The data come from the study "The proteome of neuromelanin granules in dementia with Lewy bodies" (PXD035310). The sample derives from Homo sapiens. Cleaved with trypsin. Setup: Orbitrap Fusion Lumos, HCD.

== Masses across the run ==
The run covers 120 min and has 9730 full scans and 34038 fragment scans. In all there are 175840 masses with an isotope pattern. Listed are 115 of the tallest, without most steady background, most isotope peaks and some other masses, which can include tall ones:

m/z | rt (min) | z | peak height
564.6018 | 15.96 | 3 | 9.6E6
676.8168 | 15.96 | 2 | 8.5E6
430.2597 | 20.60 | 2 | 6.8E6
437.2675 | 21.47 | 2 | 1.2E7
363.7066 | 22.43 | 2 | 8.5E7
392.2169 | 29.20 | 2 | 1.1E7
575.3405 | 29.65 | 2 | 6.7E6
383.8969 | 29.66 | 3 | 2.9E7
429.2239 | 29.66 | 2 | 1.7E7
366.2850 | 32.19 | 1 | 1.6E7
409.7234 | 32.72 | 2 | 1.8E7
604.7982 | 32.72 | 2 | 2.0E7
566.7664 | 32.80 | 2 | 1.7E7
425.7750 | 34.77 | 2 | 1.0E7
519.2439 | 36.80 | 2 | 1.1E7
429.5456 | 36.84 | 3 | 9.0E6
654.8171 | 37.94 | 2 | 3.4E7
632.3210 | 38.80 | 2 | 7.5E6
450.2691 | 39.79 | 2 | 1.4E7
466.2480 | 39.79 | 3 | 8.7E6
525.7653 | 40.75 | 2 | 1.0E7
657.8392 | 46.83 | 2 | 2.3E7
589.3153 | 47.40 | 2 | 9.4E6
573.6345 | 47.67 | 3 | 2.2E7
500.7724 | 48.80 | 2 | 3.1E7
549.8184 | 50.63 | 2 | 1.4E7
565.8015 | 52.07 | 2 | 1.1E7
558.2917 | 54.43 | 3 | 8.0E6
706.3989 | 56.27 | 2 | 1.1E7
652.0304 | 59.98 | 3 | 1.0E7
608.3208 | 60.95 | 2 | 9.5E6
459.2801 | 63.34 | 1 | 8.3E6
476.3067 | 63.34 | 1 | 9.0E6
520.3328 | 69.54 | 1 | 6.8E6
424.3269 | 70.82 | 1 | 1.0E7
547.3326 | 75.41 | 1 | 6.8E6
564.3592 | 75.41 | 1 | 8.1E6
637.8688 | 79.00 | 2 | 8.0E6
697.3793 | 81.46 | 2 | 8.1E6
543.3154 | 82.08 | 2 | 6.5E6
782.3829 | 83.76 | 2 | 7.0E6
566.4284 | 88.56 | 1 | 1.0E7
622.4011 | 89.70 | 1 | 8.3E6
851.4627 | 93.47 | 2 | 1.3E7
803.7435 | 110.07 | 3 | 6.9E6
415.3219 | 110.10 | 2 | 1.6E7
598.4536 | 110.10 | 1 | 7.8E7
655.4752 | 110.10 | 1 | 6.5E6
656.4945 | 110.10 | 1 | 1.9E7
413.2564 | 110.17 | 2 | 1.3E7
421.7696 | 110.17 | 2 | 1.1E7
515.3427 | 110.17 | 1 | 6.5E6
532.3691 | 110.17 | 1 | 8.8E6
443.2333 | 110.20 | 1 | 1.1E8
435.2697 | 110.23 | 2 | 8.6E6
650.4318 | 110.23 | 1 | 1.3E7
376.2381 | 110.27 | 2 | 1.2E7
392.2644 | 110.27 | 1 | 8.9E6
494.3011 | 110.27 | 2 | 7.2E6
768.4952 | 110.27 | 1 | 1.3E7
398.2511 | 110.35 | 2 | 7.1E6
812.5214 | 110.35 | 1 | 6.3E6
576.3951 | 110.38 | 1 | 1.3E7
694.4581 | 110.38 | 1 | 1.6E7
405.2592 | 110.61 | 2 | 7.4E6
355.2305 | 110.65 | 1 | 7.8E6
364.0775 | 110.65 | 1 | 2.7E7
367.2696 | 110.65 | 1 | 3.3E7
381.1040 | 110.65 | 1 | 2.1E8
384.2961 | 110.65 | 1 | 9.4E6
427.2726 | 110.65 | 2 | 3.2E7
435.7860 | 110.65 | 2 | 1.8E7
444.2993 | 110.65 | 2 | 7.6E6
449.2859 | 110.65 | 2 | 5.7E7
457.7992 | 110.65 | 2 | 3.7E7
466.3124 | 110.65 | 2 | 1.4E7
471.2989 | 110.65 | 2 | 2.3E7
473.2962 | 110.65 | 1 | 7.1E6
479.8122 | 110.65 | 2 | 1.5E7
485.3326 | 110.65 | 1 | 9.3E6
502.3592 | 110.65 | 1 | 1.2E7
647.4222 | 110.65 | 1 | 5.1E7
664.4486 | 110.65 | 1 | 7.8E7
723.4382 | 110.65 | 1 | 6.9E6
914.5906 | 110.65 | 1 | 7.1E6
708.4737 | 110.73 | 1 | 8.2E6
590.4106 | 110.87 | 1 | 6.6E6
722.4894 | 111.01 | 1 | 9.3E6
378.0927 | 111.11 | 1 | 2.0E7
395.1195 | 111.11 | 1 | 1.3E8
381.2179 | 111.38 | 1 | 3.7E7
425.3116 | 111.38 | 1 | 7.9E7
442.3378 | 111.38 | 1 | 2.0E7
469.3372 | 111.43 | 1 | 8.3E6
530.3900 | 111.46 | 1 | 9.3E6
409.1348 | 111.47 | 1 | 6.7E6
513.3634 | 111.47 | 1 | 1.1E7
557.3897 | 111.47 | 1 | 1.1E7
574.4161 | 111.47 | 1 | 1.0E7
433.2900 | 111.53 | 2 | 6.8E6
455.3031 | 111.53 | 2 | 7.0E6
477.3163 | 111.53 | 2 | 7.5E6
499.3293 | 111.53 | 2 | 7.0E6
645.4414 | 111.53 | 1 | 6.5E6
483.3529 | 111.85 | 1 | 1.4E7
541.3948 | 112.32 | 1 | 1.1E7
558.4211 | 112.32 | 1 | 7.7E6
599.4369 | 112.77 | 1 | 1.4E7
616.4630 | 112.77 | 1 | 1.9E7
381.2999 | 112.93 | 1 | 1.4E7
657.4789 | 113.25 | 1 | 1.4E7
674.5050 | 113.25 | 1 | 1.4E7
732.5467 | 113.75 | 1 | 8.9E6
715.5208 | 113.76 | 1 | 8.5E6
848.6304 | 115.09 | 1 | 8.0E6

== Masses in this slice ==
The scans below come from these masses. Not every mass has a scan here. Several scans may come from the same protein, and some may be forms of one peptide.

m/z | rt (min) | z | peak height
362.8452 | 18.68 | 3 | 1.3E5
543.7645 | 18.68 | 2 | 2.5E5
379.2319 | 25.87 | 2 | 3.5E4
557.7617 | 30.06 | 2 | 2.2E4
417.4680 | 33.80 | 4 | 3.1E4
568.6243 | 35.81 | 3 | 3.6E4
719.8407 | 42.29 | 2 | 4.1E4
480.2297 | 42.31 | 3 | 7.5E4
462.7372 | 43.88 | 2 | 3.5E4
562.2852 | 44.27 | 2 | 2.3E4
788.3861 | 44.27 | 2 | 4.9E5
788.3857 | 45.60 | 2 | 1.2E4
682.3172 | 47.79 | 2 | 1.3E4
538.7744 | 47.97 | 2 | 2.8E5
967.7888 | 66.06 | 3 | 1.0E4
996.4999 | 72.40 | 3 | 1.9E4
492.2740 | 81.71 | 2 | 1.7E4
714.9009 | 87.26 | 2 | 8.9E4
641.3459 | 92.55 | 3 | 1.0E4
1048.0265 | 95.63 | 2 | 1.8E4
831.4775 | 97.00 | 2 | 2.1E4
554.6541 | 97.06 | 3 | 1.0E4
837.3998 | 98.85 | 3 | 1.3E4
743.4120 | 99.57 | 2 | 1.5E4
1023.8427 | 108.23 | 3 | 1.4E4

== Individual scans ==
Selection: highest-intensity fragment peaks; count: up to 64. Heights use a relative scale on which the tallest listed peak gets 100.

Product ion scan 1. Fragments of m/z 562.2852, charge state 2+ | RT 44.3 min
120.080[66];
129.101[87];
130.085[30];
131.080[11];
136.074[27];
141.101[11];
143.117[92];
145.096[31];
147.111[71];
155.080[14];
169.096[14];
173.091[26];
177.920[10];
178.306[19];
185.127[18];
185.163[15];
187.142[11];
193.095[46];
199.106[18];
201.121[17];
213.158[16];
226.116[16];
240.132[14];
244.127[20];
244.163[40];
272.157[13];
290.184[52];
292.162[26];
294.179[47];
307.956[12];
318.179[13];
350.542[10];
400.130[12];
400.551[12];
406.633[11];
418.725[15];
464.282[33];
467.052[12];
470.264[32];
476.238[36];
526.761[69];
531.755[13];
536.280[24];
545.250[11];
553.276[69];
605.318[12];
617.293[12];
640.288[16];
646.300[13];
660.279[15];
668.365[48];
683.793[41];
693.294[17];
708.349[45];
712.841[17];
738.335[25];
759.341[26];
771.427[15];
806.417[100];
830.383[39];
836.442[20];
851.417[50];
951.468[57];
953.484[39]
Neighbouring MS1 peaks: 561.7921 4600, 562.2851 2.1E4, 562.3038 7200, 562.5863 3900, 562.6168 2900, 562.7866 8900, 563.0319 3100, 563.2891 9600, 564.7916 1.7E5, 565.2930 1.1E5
Peak assignments:
y1 147.111
y2 294.179
y4 464.282
y6 708.349
y7 836.442
y7²⁺ 418.725
y8 951.468
y8²⁺ 476.238
y9²⁺ 526.761
b2 173.091
b5 545.250
b6 660.279
b7 759.341
b8 830.383
y1-H2O 129.101
y1-NH3 130.085
b2-H2O 155.080
a2 145.096
precursor-H2O²⁺ 553.276
internal-VAF 318.179
immonium F 120.080
Candidates:
- ATDKEDVAFK, probability 99%
From: Malate dehydrogenase, cytoplasmic (MDH1, P40925)

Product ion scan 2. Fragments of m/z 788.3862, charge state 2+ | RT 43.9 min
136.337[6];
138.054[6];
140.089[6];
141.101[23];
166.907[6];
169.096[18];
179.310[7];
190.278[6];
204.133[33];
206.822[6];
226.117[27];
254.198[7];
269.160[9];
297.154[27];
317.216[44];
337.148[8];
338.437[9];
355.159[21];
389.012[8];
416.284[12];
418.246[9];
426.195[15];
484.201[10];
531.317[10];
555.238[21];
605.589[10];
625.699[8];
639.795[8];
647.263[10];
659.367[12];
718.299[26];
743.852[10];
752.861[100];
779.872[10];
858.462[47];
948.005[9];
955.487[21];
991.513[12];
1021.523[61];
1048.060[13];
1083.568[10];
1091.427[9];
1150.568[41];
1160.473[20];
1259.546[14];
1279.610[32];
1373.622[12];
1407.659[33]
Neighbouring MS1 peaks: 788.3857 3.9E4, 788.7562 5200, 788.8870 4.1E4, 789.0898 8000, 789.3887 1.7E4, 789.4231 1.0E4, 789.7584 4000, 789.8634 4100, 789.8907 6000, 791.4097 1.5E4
Peak assignments: -
Candidates: unknown

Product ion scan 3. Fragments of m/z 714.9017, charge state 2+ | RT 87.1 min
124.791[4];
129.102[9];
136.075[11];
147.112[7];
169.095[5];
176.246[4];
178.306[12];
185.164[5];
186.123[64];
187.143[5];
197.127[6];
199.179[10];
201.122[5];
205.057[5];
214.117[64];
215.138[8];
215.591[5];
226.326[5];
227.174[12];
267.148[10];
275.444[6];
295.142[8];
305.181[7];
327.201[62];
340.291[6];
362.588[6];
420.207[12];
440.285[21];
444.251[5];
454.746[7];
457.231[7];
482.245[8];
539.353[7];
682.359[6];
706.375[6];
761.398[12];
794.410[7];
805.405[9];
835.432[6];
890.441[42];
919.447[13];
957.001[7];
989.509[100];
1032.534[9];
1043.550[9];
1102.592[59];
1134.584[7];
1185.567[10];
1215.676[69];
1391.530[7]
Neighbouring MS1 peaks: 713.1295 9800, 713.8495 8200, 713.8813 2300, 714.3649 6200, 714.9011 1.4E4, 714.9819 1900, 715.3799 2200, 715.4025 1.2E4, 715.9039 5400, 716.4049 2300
Peak assignments:
y1 147.112
y3 305.181
y4 420.207
y7 761.398
y8 890.441
y9 989.509
y10 1102.592
y11 1215.676
b2 214.117
b3 327.201
b4 440.285
b5 539.353
y1-H2O 129.102
a2 186.123
internal-LI-CO 199.179
internal-LI 227.174
Candidates:
- NVLIVEDIIDTGK, probability 99%
From: Hypoxanthine-guanine phosphoribosyltransferase (HPRT1, P00492)

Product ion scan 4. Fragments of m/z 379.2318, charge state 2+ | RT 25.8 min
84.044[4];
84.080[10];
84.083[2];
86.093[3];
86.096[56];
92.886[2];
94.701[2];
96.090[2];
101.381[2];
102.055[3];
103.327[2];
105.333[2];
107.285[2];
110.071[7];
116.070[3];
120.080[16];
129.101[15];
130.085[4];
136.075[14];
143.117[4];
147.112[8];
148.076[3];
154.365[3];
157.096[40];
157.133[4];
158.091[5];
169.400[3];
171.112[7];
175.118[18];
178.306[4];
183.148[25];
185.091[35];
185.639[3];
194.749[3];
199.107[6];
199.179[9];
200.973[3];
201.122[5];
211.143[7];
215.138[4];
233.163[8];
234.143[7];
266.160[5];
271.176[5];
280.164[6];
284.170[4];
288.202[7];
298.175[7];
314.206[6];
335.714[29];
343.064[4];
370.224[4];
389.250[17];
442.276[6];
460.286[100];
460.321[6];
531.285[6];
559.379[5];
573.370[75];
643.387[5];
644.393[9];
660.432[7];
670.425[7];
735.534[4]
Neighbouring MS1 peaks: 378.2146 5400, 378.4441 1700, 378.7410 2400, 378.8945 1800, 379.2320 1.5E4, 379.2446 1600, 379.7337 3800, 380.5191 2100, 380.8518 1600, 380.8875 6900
Peak assignments:
y1 175.118
y2 288.202
y3 389.250
y4 460.286
y5 573.370
y6 670.425
y6²⁺ 335.714
b2 185.091
b3 298.175
y1-NH3 158.091
y2-NH3 271.176
y4-H2O 442.276
b3-H2O 280.164
a2 157.096
precursor-H2O²⁺ 370.224
internal-PI-CO 183.148
internal-PI 211.143
internal-TI 215.138
immonium L/I 86.096
Candidates:
- SPIATIR, probability 99%
From: WD repeat-containing protein 37 (WDR37, Q9Y2I8)

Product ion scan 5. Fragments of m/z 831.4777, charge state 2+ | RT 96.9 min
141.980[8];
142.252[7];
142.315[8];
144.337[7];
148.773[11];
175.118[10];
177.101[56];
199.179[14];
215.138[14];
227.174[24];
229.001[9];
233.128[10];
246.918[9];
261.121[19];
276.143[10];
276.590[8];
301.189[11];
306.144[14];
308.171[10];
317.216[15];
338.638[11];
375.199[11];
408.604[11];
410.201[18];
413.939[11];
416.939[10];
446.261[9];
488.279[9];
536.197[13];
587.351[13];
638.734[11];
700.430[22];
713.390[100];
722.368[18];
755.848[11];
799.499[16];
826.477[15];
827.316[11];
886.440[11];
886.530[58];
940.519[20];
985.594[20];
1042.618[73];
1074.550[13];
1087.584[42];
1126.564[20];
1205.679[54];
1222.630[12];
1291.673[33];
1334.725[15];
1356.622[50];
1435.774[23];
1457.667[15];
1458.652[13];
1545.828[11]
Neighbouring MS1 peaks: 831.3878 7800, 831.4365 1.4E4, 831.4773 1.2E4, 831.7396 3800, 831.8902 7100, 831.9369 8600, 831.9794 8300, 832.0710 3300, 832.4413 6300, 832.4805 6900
Peak assignments:
y1 175.118
y3 375.199
y4 488.279
y5 587.351
y6 700.430
y7 799.499
y8 886.530
y9 985.594
y10 1042.618
y11 1205.679
y12 1334.725
y13 1435.774
b2 227.174
a2 199.179
Candidates:
- LLTEYGVSVLVLEAR, probability 99%
From: Amine oxidase [flavin-containing] A (MAOA, P21397)

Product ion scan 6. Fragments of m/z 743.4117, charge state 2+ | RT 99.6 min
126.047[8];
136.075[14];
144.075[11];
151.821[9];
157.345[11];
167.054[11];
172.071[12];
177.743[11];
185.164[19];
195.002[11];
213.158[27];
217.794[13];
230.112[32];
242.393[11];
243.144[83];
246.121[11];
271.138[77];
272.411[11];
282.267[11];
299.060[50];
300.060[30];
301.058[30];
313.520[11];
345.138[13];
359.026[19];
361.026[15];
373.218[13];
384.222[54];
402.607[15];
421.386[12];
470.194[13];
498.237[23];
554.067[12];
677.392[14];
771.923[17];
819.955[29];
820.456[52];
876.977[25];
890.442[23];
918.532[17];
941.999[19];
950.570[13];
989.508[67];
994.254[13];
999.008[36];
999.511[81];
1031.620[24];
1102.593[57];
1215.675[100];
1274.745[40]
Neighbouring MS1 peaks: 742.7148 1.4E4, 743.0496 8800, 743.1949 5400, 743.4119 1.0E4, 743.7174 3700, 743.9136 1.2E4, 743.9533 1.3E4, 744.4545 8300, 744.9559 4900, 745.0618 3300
Peak assignments:
y8 890.442
y9 989.508
y10 1102.593
y11 1215.675
b1 172.071
b2 271.138
b3 384.222
a1 144.075
a2 243.144
Candidates:
- (+57.02)-NVLIVEDIIDTGK, probability 35%
- other, probability 65%
From: Hypoxanthine-guanine phosphoribosyltransferase (HPRT1, P00492), if the peptide is right

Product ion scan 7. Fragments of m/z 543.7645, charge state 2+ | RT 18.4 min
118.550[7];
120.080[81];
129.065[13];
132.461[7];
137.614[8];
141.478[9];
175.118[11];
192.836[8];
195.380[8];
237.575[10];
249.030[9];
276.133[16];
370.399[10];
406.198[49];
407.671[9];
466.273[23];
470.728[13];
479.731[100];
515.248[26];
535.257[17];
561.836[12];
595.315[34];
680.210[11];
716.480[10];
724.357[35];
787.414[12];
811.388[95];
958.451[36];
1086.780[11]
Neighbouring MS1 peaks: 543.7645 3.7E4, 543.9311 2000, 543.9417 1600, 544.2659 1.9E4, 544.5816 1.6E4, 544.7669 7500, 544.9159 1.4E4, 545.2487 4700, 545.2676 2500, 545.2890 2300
Peak assignments:
y1 175.118
y3 466.273
y4 595.315
y5 724.357
y6 811.388
y6²⁺ 406.198
y7 958.451
y7²⁺ 479.731
y8²⁺ 515.248
b2 129.065
b3 276.133
y7-H2O²⁺ 470.728
immonium F 120.080
Candidates:
- GAFSEEYKR, probability 99%
From: 2',3'-cyclic-nucleotide 3'-phosphodiesterase (CNP, P09543)

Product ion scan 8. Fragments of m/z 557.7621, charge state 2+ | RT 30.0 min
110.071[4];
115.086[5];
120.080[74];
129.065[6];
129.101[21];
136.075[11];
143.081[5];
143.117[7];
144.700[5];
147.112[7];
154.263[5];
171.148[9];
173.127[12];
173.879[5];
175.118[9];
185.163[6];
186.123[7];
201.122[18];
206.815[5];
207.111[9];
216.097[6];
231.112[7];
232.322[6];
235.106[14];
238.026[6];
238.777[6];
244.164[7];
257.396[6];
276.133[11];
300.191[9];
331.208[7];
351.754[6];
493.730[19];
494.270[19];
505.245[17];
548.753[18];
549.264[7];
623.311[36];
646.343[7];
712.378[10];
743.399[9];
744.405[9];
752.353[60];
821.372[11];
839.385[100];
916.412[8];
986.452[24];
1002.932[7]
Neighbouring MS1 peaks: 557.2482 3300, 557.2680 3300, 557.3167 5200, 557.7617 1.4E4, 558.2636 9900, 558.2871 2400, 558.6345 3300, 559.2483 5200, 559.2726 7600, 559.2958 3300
Compared with scan 7, the neutral mass is about 28.00 Da heavier. The peaks in common include scan 7's b2, b3 and y1. Shifted by that mass: that scan's y3 to 494.270, y4 to 623.311, y5 to 752.353, y6 to 839.385, y7 to 986.452.
Peak assignments:
y1 175.118
y2 331.208
y3 494.270
y4 623.311
y5 752.353
y6 839.385
y7 986.452
y7²⁺ 493.730
b2 129.065
b3 276.133
y6-H2O 821.372
precursor-H2O²⁺ 548.753
internal-FS-CO 207.111
internal-FS 235.106
immonium F 120.080
immonium Y 136.075
Candidates:
- GAFSEEYK(+27.99)R, probability 90%
From: 2',3'-cyclic-nucleotide 3'-phosphodiesterase (CNP, P09543)

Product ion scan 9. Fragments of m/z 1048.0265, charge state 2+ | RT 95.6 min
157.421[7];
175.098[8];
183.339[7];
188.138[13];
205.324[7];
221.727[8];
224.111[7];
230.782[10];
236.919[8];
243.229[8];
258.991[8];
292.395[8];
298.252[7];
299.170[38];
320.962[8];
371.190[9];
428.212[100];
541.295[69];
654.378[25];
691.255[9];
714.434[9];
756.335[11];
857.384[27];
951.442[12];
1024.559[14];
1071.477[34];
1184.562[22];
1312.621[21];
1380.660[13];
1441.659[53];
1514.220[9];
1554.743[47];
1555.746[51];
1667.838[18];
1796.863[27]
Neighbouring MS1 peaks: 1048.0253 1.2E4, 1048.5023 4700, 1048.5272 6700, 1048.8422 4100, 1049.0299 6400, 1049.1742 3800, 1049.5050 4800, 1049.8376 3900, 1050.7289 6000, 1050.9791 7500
Peak assignments:
y6 756.335
y7 857.384
y9 1071.477
y10 1184.562
y11 1312.621
y12 1441.659
y13 1554.743
y14 1667.838
y15 1796.863
b2 299.170
b3 428.212
b4 541.295
b5 654.378
b8 1024.559
internal-QEI 371.190
y13 M+1 1555.746
Candidates:
- (+57.02)-IQEIIEQLDVTTSEYEK, probability 70%
- other, probability 30%
From: 60 kDa heat shock protein, mitochondrial (HSPD1, P10809), if the peptide is right

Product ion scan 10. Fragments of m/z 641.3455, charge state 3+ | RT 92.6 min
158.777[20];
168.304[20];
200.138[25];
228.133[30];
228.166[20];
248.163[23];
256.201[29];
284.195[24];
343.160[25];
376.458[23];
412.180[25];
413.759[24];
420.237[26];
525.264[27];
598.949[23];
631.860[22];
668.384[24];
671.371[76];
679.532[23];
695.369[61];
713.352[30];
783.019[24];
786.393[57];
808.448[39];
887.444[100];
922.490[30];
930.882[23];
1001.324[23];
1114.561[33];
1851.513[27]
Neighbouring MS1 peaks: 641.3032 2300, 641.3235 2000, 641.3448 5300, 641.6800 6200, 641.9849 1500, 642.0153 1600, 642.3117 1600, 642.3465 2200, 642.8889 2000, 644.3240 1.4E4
Peak assignments:
y7 671.371
y8 786.393
y9 887.444
y11 1114.561
b2 284.195
b7 695.369
b8 808.448
b9 922.490
y2-H2O 200.138
a2 256.201
internal-IN 228.133
internal-PDGALA 525.264
Candidates:
- (+57.02)-LLGPDAAINLTDPDGALAK, probability 35%
- other, probability 65%
From: Dynactin subunit 2 (DCTN2, Q13561), if the peptide is right

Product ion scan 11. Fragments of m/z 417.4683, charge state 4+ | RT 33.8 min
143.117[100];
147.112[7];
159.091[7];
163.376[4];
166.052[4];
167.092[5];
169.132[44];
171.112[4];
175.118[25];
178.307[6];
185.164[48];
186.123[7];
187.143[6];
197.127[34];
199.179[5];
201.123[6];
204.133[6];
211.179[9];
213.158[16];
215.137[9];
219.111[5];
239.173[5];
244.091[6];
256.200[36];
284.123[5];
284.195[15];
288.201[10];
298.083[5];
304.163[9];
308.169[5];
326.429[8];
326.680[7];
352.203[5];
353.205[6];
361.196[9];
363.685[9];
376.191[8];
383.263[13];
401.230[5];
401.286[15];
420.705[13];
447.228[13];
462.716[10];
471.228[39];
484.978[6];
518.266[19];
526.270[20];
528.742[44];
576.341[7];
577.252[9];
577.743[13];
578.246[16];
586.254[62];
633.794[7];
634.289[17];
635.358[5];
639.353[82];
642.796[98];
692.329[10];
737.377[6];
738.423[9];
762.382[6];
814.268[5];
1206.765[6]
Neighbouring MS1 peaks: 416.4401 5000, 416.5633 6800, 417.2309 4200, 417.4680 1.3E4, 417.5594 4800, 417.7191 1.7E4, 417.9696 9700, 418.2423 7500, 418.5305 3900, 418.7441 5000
Peak assignments:
y1 175.118
y2 304.163
y5²⁺ 363.685
y6²⁺ 420.705
y7²⁺ 471.228
y8²⁺ 528.742
y9²⁺ 586.254
y10²⁺ 642.796
y11²⁺ 692.329
b1 171.112
b2 284.195
b3 383.263
y7-NH3²⁺ 462.716
y9-H2O²⁺ 577.252
y9-NH3²⁺ 577.743
y10-H2O²⁺ 633.794
y10-NH3²⁺ 634.289
a1 143.117
a2 256.200
internal-LV-CO 185.164
internal-LV 213.158
y9-NH3²⁺ M+1 578.246
Candidates:
- (+57.02)-ILVLDDTNHERER, probability 80%
- other, probability 20%
From: 2',3'-cyclic-nucleotide 3'-phosphodiesterase (CNP, P09543), if the peptide is right

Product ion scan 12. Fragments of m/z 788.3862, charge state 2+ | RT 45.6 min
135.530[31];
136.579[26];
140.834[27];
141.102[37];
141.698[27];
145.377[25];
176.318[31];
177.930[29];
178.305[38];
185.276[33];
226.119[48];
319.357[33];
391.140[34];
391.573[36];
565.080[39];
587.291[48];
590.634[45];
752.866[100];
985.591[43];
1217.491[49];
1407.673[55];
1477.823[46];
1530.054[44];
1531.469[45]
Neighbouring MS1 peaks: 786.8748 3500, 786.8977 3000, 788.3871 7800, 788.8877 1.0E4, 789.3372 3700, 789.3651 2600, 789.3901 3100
Peak assignments:
y12 1407.673
y13²⁺ 752.866
b3 226.119
b11 1217.491
a2 141.102
Candidates:
- APGAE(+57.02)EYAQQDVLK, probability 15%
- APGAEE(+57.02)YAQQDVLK, probability 10%
- APGAEEYAQQD(+57.02)VLK, probability 10%
- other, probability 65%
From: 2',3'-cyclic-nucleotide 3'-phosphodiesterase (CNP, P09543), if the peptide is right

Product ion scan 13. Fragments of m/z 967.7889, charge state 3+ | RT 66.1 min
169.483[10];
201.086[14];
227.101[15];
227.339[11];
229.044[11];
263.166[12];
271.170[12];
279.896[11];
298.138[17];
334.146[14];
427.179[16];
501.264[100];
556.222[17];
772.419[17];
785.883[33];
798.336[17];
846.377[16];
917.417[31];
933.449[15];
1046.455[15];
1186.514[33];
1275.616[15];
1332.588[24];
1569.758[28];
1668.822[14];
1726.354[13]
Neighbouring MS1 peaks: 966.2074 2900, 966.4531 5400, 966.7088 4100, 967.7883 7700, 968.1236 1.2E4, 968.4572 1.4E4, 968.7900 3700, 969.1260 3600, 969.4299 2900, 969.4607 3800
Peak assignments:
y4 501.264
y7 772.419
y14 1569.758
b8 846.377
b9 917.417
b10 1046.455
b13 1332.588
b12-H2O 1186.514
internal-AE 201.086
internal-PE 227.101
internal-PEA 298.138
internal-PEAE 427.179
internal-PEAEE 556.222
Candidates:
- (+57.02)-IGTETTEGAESAQPEAEELEATVPQEK, probability 35%
- other, probability 65%
From: Amphiphysin (AMPH, P49418), if the peptide is right

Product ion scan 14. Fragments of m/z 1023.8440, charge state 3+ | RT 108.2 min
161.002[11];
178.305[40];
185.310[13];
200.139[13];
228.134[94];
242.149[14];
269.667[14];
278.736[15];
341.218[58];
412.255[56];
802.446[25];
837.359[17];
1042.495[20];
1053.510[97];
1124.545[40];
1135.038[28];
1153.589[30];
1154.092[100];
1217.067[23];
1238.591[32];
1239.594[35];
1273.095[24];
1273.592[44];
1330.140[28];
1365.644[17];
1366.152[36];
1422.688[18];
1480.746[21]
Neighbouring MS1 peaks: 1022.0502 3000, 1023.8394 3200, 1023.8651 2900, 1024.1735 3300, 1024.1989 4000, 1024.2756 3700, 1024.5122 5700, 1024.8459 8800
Peak assignments:
y9 1053.510
y10 1124.545
y11 1238.591
y21²⁺ 1273.095
b2 228.134
b3 341.218
b4 412.255
b7 802.446
a2 200.139
internal-IQ 242.149
y11 M+1 1239.594
y21²⁺ M+1 1273.592
Candidates:
- (+57.02)-LGLALNYSVFYYEIQNAPEQAC(+57.02)HLAK, probability 40%
- other, probability 60%
From: 14-3-3 protein gamma (YWHAG, P61981), if the peptide is right

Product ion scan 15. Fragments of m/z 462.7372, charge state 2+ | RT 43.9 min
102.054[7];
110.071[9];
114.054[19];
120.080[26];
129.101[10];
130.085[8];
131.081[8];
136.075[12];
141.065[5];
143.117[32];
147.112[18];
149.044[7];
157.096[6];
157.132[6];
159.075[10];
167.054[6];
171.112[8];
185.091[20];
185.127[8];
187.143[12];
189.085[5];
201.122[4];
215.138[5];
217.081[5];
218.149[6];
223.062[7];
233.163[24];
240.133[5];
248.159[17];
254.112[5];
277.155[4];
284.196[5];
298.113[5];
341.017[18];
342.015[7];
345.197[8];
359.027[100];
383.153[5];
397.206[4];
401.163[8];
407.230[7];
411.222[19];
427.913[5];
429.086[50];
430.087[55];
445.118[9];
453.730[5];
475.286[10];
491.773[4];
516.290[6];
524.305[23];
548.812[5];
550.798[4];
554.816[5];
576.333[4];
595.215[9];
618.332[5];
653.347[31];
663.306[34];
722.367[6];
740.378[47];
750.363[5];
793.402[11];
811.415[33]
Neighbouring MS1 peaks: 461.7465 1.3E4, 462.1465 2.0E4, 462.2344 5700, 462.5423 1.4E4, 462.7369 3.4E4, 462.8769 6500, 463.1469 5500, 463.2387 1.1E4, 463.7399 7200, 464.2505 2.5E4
Peak assignments:
y1 147.112
y2 248.159
y3 411.222
y4 524.305
y5 653.347
y6 740.378
y7 811.415
b1 114.054
b2 185.091
b4 401.163
y1-H2O 129.101
y1-NH3 130.085
y6-H2O 722.367
y7-H2O 793.402
y7-H2O²⁺ 397.206
b3-H2O 254.112
b4-H2O 383.153
a2 157.096
precursor-H2O²⁺ 453.730
immonium E 102.054
immonium Y 136.075
Candidates:
- (+42.01)-AASELYTK, probability 99%
From: Unconventional myosin-Va (MYO5A, Q9Y4I1)

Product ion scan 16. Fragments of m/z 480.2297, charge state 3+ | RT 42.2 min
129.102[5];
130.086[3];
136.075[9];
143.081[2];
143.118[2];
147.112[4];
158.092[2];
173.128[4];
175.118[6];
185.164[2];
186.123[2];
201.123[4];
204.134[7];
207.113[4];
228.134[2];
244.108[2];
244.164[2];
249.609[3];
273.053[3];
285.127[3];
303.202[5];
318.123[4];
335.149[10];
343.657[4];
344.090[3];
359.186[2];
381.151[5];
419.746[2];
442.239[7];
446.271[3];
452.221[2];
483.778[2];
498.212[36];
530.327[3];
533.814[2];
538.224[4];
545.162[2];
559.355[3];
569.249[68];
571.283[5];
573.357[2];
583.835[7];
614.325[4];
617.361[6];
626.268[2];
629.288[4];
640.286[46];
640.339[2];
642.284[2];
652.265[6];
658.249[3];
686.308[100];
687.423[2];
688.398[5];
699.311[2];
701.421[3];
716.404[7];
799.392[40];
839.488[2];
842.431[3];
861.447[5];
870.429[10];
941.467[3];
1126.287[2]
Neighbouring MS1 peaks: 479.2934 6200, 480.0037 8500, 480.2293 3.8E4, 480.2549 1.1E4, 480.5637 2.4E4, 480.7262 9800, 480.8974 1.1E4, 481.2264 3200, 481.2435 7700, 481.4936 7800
Peak assignments:
y1 175.118
y2 335.149
y3 498.212
y3²⁺ 249.609
y4 569.249
y4²⁺ 285.127
y5 640.286
b3 442.239
b4 571.283
b5 686.308
b5²⁺ 343.657
b6 799.392
b7 870.429
b8 941.467
y1-NH3 158.092
y2-NH3 318.123
a7 842.431
internal-AA 143.081
immonium Y 136.075
Candidates:
- (+57.02)-RLDEDLAAYC(+57.02)R, probability 50%
- RLD(+57.02)EDLAAYC(+57.02)R, probability 15%
- other, probability 35%
From: 2',3'-cyclic-nucleotide 3'-phosphodiesterase (CNP, P09543), if the peptide is right

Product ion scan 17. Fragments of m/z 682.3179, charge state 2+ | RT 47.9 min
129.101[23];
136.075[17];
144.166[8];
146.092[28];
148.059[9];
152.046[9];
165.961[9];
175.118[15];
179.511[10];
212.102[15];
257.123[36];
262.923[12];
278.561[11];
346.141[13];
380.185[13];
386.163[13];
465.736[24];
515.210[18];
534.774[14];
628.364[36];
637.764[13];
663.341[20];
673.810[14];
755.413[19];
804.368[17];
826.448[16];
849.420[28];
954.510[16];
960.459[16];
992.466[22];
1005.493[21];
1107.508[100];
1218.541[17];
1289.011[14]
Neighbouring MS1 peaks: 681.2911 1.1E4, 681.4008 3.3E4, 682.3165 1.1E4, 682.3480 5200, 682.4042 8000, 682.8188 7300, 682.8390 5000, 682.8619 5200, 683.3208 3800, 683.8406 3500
Peak assignments:
y6 663.341
y7 849.420
y9 1107.508
b2 257.123
b3 386.163
b4 515.210
y1-H2O 129.101
y8-H2O 960.459
y10-NH3 1218.541
precursor-NH3²⁺ 673.810
Candidates:
- (+57.02)-AQEEWTTGAWK, probability 40%
- other, probability 60%
From: Secretory carrier-associated membrane protein 5 (SCAMP5, Q8TAC9), if the peptide is right

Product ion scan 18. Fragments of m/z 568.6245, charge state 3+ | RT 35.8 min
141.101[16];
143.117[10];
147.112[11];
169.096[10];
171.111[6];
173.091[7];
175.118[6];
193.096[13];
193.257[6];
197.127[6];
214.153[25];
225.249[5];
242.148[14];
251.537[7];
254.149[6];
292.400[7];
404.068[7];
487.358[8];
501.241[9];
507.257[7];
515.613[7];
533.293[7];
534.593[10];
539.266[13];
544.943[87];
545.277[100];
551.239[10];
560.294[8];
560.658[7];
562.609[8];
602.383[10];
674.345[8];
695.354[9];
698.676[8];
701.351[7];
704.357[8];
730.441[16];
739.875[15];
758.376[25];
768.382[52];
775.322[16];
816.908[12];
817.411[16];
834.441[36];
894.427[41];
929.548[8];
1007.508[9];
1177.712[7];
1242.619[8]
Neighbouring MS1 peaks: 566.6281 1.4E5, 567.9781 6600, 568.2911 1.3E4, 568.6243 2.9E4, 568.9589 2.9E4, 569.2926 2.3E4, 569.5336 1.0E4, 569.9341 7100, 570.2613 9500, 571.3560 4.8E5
Peak assignments:
y1 147.112
y4 487.358
y5 602.383
y6 730.441
y11²⁺ 704.357
y12²⁺ 739.875
y13²⁺ 768.382
y14²⁺ 816.908
y14³⁺ 544.943
b2 169.096
b7 775.322
y11-H2O²⁺ 695.354
a2 141.101
y14³⁺ M+1 545.277
y14²⁺ M+1 817.411
Candidates:
- APGAE(+57.02)EYAQQDVLKK, probability 35%
- APGAEE(+57.02)YAQQDVLKK, probability 35%
- other, probability 30%
From: 2',3'-cyclic-nucleotide 3'-phosphodiesterase (CNP, P09543), if the peptide is right

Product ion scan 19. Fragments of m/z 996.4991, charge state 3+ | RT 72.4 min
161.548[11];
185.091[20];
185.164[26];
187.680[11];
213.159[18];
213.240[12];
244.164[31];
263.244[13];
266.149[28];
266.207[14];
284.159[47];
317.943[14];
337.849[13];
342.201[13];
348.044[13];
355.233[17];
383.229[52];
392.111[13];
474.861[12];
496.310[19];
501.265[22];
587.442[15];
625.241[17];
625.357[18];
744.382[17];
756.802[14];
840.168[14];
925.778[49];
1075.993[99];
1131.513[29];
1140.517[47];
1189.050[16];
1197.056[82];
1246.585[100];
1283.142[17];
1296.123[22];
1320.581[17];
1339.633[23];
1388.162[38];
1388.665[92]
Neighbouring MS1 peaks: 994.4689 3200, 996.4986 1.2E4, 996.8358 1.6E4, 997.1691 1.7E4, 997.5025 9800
Peak assignments:
y2 244.164
y5 501.265
y20²⁺ 1075.993
y21²⁺ 1140.517
y22²⁺ 1197.056
y23²⁺ 1246.585
y24²⁺ 1296.123
y25²⁺ 1339.633
y26²⁺ 1388.162
y26³⁺ 925.778
b2 213.159
b5 496.310
y21-H2O²⁺ 1131.513
a2 185.164
internal-PS 185.091
internal-PSV-H2O 266.149
internal-PSV 284.159
internal-VIE 342.201
internal-PSVV 383.229
internal-PSVVIE 625.357
y26²⁺ M+1 1388.665
Candidates:
- VIPSVVIEPASNHEEEGENEITIGAEPK, probability 90%
From: Amphiphysin (AMPH, P49418)

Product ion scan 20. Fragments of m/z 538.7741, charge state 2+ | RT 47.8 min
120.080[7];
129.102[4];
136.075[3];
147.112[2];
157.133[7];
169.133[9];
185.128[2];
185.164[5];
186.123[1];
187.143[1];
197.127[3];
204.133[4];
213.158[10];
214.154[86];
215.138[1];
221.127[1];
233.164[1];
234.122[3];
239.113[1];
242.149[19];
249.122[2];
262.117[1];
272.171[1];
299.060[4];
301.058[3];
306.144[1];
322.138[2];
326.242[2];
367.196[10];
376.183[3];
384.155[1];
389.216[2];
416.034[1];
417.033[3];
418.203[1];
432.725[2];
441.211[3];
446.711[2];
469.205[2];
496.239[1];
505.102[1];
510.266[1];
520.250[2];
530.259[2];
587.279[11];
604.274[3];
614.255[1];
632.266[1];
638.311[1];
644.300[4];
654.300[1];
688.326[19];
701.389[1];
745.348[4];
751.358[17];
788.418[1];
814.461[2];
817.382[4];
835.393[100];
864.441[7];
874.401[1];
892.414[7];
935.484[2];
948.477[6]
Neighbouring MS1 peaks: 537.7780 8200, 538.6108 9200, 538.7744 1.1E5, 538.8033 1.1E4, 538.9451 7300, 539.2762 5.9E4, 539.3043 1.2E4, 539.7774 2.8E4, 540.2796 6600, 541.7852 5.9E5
Peak assignments:
y1 147.112
y2 204.133
y3 367.196
y4 530.259
y5 587.279
y6 688.326
y7 835.393
y7²⁺ 418.203
y8 948.477
b2 242.149
b3 389.216
y1-H2O 129.102
y2-H2O 186.123
y7-H2O 817.382
a2 214.154
internal-FT-CO 221.127
internal-FT 249.122
internal-FTG 306.144
internal-TGY 322.138
internal-GYY 384.155
internal-FTGY 469.205
immonium F 120.080
immonium Y 136.075
Candidates:
- (+57.02)-AIFTGYYGK, probability 80%
- other, probability 20%
From: 2',3'-cyclic-nucleotide 3'-phosphodiesterase (CNP, P09543), if the peptide is right

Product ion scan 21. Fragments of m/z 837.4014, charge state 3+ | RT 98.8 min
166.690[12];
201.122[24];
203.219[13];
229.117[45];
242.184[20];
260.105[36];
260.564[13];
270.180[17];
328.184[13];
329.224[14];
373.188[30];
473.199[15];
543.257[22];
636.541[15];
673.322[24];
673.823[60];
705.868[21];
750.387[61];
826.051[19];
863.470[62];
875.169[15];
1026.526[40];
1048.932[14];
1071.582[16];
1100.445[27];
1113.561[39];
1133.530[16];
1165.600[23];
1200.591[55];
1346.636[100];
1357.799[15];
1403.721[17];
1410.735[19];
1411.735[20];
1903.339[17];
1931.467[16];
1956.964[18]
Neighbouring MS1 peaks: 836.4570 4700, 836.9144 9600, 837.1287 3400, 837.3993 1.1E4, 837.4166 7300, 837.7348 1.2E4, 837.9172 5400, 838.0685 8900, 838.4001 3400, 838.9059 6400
Peak assignments:
y6 750.387
y7 863.470
y8 1026.526
y9 1113.561
y10 1200.591
y12 1410.735
y12²⁺ 705.868
b2 260.105
b3 373.188
b10 1100.445
b5-H2O 543.257
internal-LS 201.122
y12 M+1 1411.735
Candidates:
- VC(+57.02)LTSPDPDDPLSSYINANYIR, probability 90%
From: Tyrosine-protein phosphatase non-receptor type 5 (PTPN5, P54829)

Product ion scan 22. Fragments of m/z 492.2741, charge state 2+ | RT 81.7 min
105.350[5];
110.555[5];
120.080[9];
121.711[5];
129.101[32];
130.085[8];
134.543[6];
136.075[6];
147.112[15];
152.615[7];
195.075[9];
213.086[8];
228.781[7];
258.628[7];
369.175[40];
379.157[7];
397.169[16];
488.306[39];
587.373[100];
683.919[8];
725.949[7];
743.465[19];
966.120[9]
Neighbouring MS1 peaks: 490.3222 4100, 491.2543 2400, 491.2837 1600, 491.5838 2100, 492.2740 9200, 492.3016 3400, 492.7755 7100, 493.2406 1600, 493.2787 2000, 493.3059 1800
Peak assignments:
y1 147.112
y4 488.306
y5 587.373
y7 743.465
b4 397.169
y1-H2O 129.101
y1-NH3 130.085
b4-H2O 379.157
a2 213.086
a4 369.175
Candidates:
- (-17.03)-QEGVVDILK, probability 99%
From: Tyrosine-protein phosphatase non-receptor type 5 (PTPN5, P54829)

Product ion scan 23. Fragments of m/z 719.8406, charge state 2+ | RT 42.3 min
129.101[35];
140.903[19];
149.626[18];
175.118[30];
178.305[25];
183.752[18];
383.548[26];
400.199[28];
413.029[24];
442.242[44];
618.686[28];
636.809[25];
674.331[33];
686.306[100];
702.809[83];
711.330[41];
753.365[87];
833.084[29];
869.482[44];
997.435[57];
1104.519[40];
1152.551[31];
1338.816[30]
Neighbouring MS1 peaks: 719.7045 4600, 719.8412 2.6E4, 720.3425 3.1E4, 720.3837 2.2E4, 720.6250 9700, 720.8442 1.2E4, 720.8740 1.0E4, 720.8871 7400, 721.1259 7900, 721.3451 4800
Peak assignments:
y1 175.118
y6 753.365
y8 997.435
b3 442.242
b5 686.306
b6²⁺ 400.199
b9 1104.519
precursor-NH3²⁺ 711.330
Candidates:
- (+57.02)-RLDEDLAAYC(+57.02)R, probability 60%
- RLD(+57.02)EDLAAYC(+57.02)R, probability 10%
- other, probability 30%
From: 2',3'-cyclic-nucleotide 3'-phosphodiesterase (CNP, P09543), if the peptide is right

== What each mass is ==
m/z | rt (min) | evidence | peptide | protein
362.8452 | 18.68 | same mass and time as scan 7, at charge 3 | GAFSEEYKR | CNP
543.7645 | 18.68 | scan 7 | GAFSEEYKR | CNP
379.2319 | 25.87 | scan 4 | SPIATIR | WDR37
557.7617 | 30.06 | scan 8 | GAFSEEYK(+27.99)R | CNP
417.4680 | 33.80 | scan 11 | (+57.02)-ILVLDDTNHERER (uncertain) | CNP, if the peptide is right
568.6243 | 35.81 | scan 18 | APGAE(+57.02)EYAQQDVLKK (only a guess) | CNP, if the peptide is right
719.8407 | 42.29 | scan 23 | (+57.02)-RLDEDLAAYC(+57.02)R (uncertain) | CNP, if the peptide is right
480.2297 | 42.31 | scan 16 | (+57.02)-RLDEDLAAYC(+57.02)R (uncertain) | CNP, if the peptide is right
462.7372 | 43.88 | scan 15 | (+42.01)-AASELYTK | MYO5A
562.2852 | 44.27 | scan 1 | ATDKEDVAFK | MDH1
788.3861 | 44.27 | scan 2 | not assigned | -
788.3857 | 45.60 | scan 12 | APGAE(+57.02)EYAQQDVLK (only a guess) | CNP, if the peptide is right
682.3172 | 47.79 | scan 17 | (+57.02)-AQEEWTTGAWK (only a guess) | SCAMP5, if the peptide is right
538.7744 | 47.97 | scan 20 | (+57.02)-AIFTGYYGK (uncertain) | CNP, if the peptide is right
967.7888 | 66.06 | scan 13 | (+57.02)-IGTETTEGAESAQPEAEELEATVPQEK (only a guess) | AMPH, if the peptide is right
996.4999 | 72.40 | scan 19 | VIPSVVIEPASNHEEEGENEITIGAEPK | AMPH
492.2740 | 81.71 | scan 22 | (-17.03)-QEGVVDILK | PTPN5
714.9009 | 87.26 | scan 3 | NVLIVEDIIDTGK | HPRT1
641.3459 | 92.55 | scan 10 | (+57.02)-LLGPDAAINLTDPDGALAK (only a guess) | DCTN2, if the peptide is right
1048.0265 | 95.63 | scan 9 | (+57.02)-IQEIIEQLDVTTSEYEK (uncertain) | HSPD1, if the peptide is right
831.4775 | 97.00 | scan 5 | LLTEYGVSVLVLEAR | MAOA
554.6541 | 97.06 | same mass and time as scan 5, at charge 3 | LLTEYGVSVLVLEAR | MAOA
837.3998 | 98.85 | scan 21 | VC(+57.02)LTSPDPDDPLSSYINANYIR | PTPN5
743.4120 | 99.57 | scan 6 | (+57.02)-NVLIVEDIIDTGK (only a guess) | HPRT1, if the peptide is right
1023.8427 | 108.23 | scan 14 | (+57.02)-LGLALNYSVFYYEIQNAPEQAC(+57.02)HLAK (only a guess) | YWHAG, if the peptide is right

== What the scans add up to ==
- Scans 21 and 22: 2 peptides of Tyrosine-protein phosphatase non-receptor type 5 (PTPN5, P54829). These scans cover residues 339-360 and 518-526 of its 565 residues.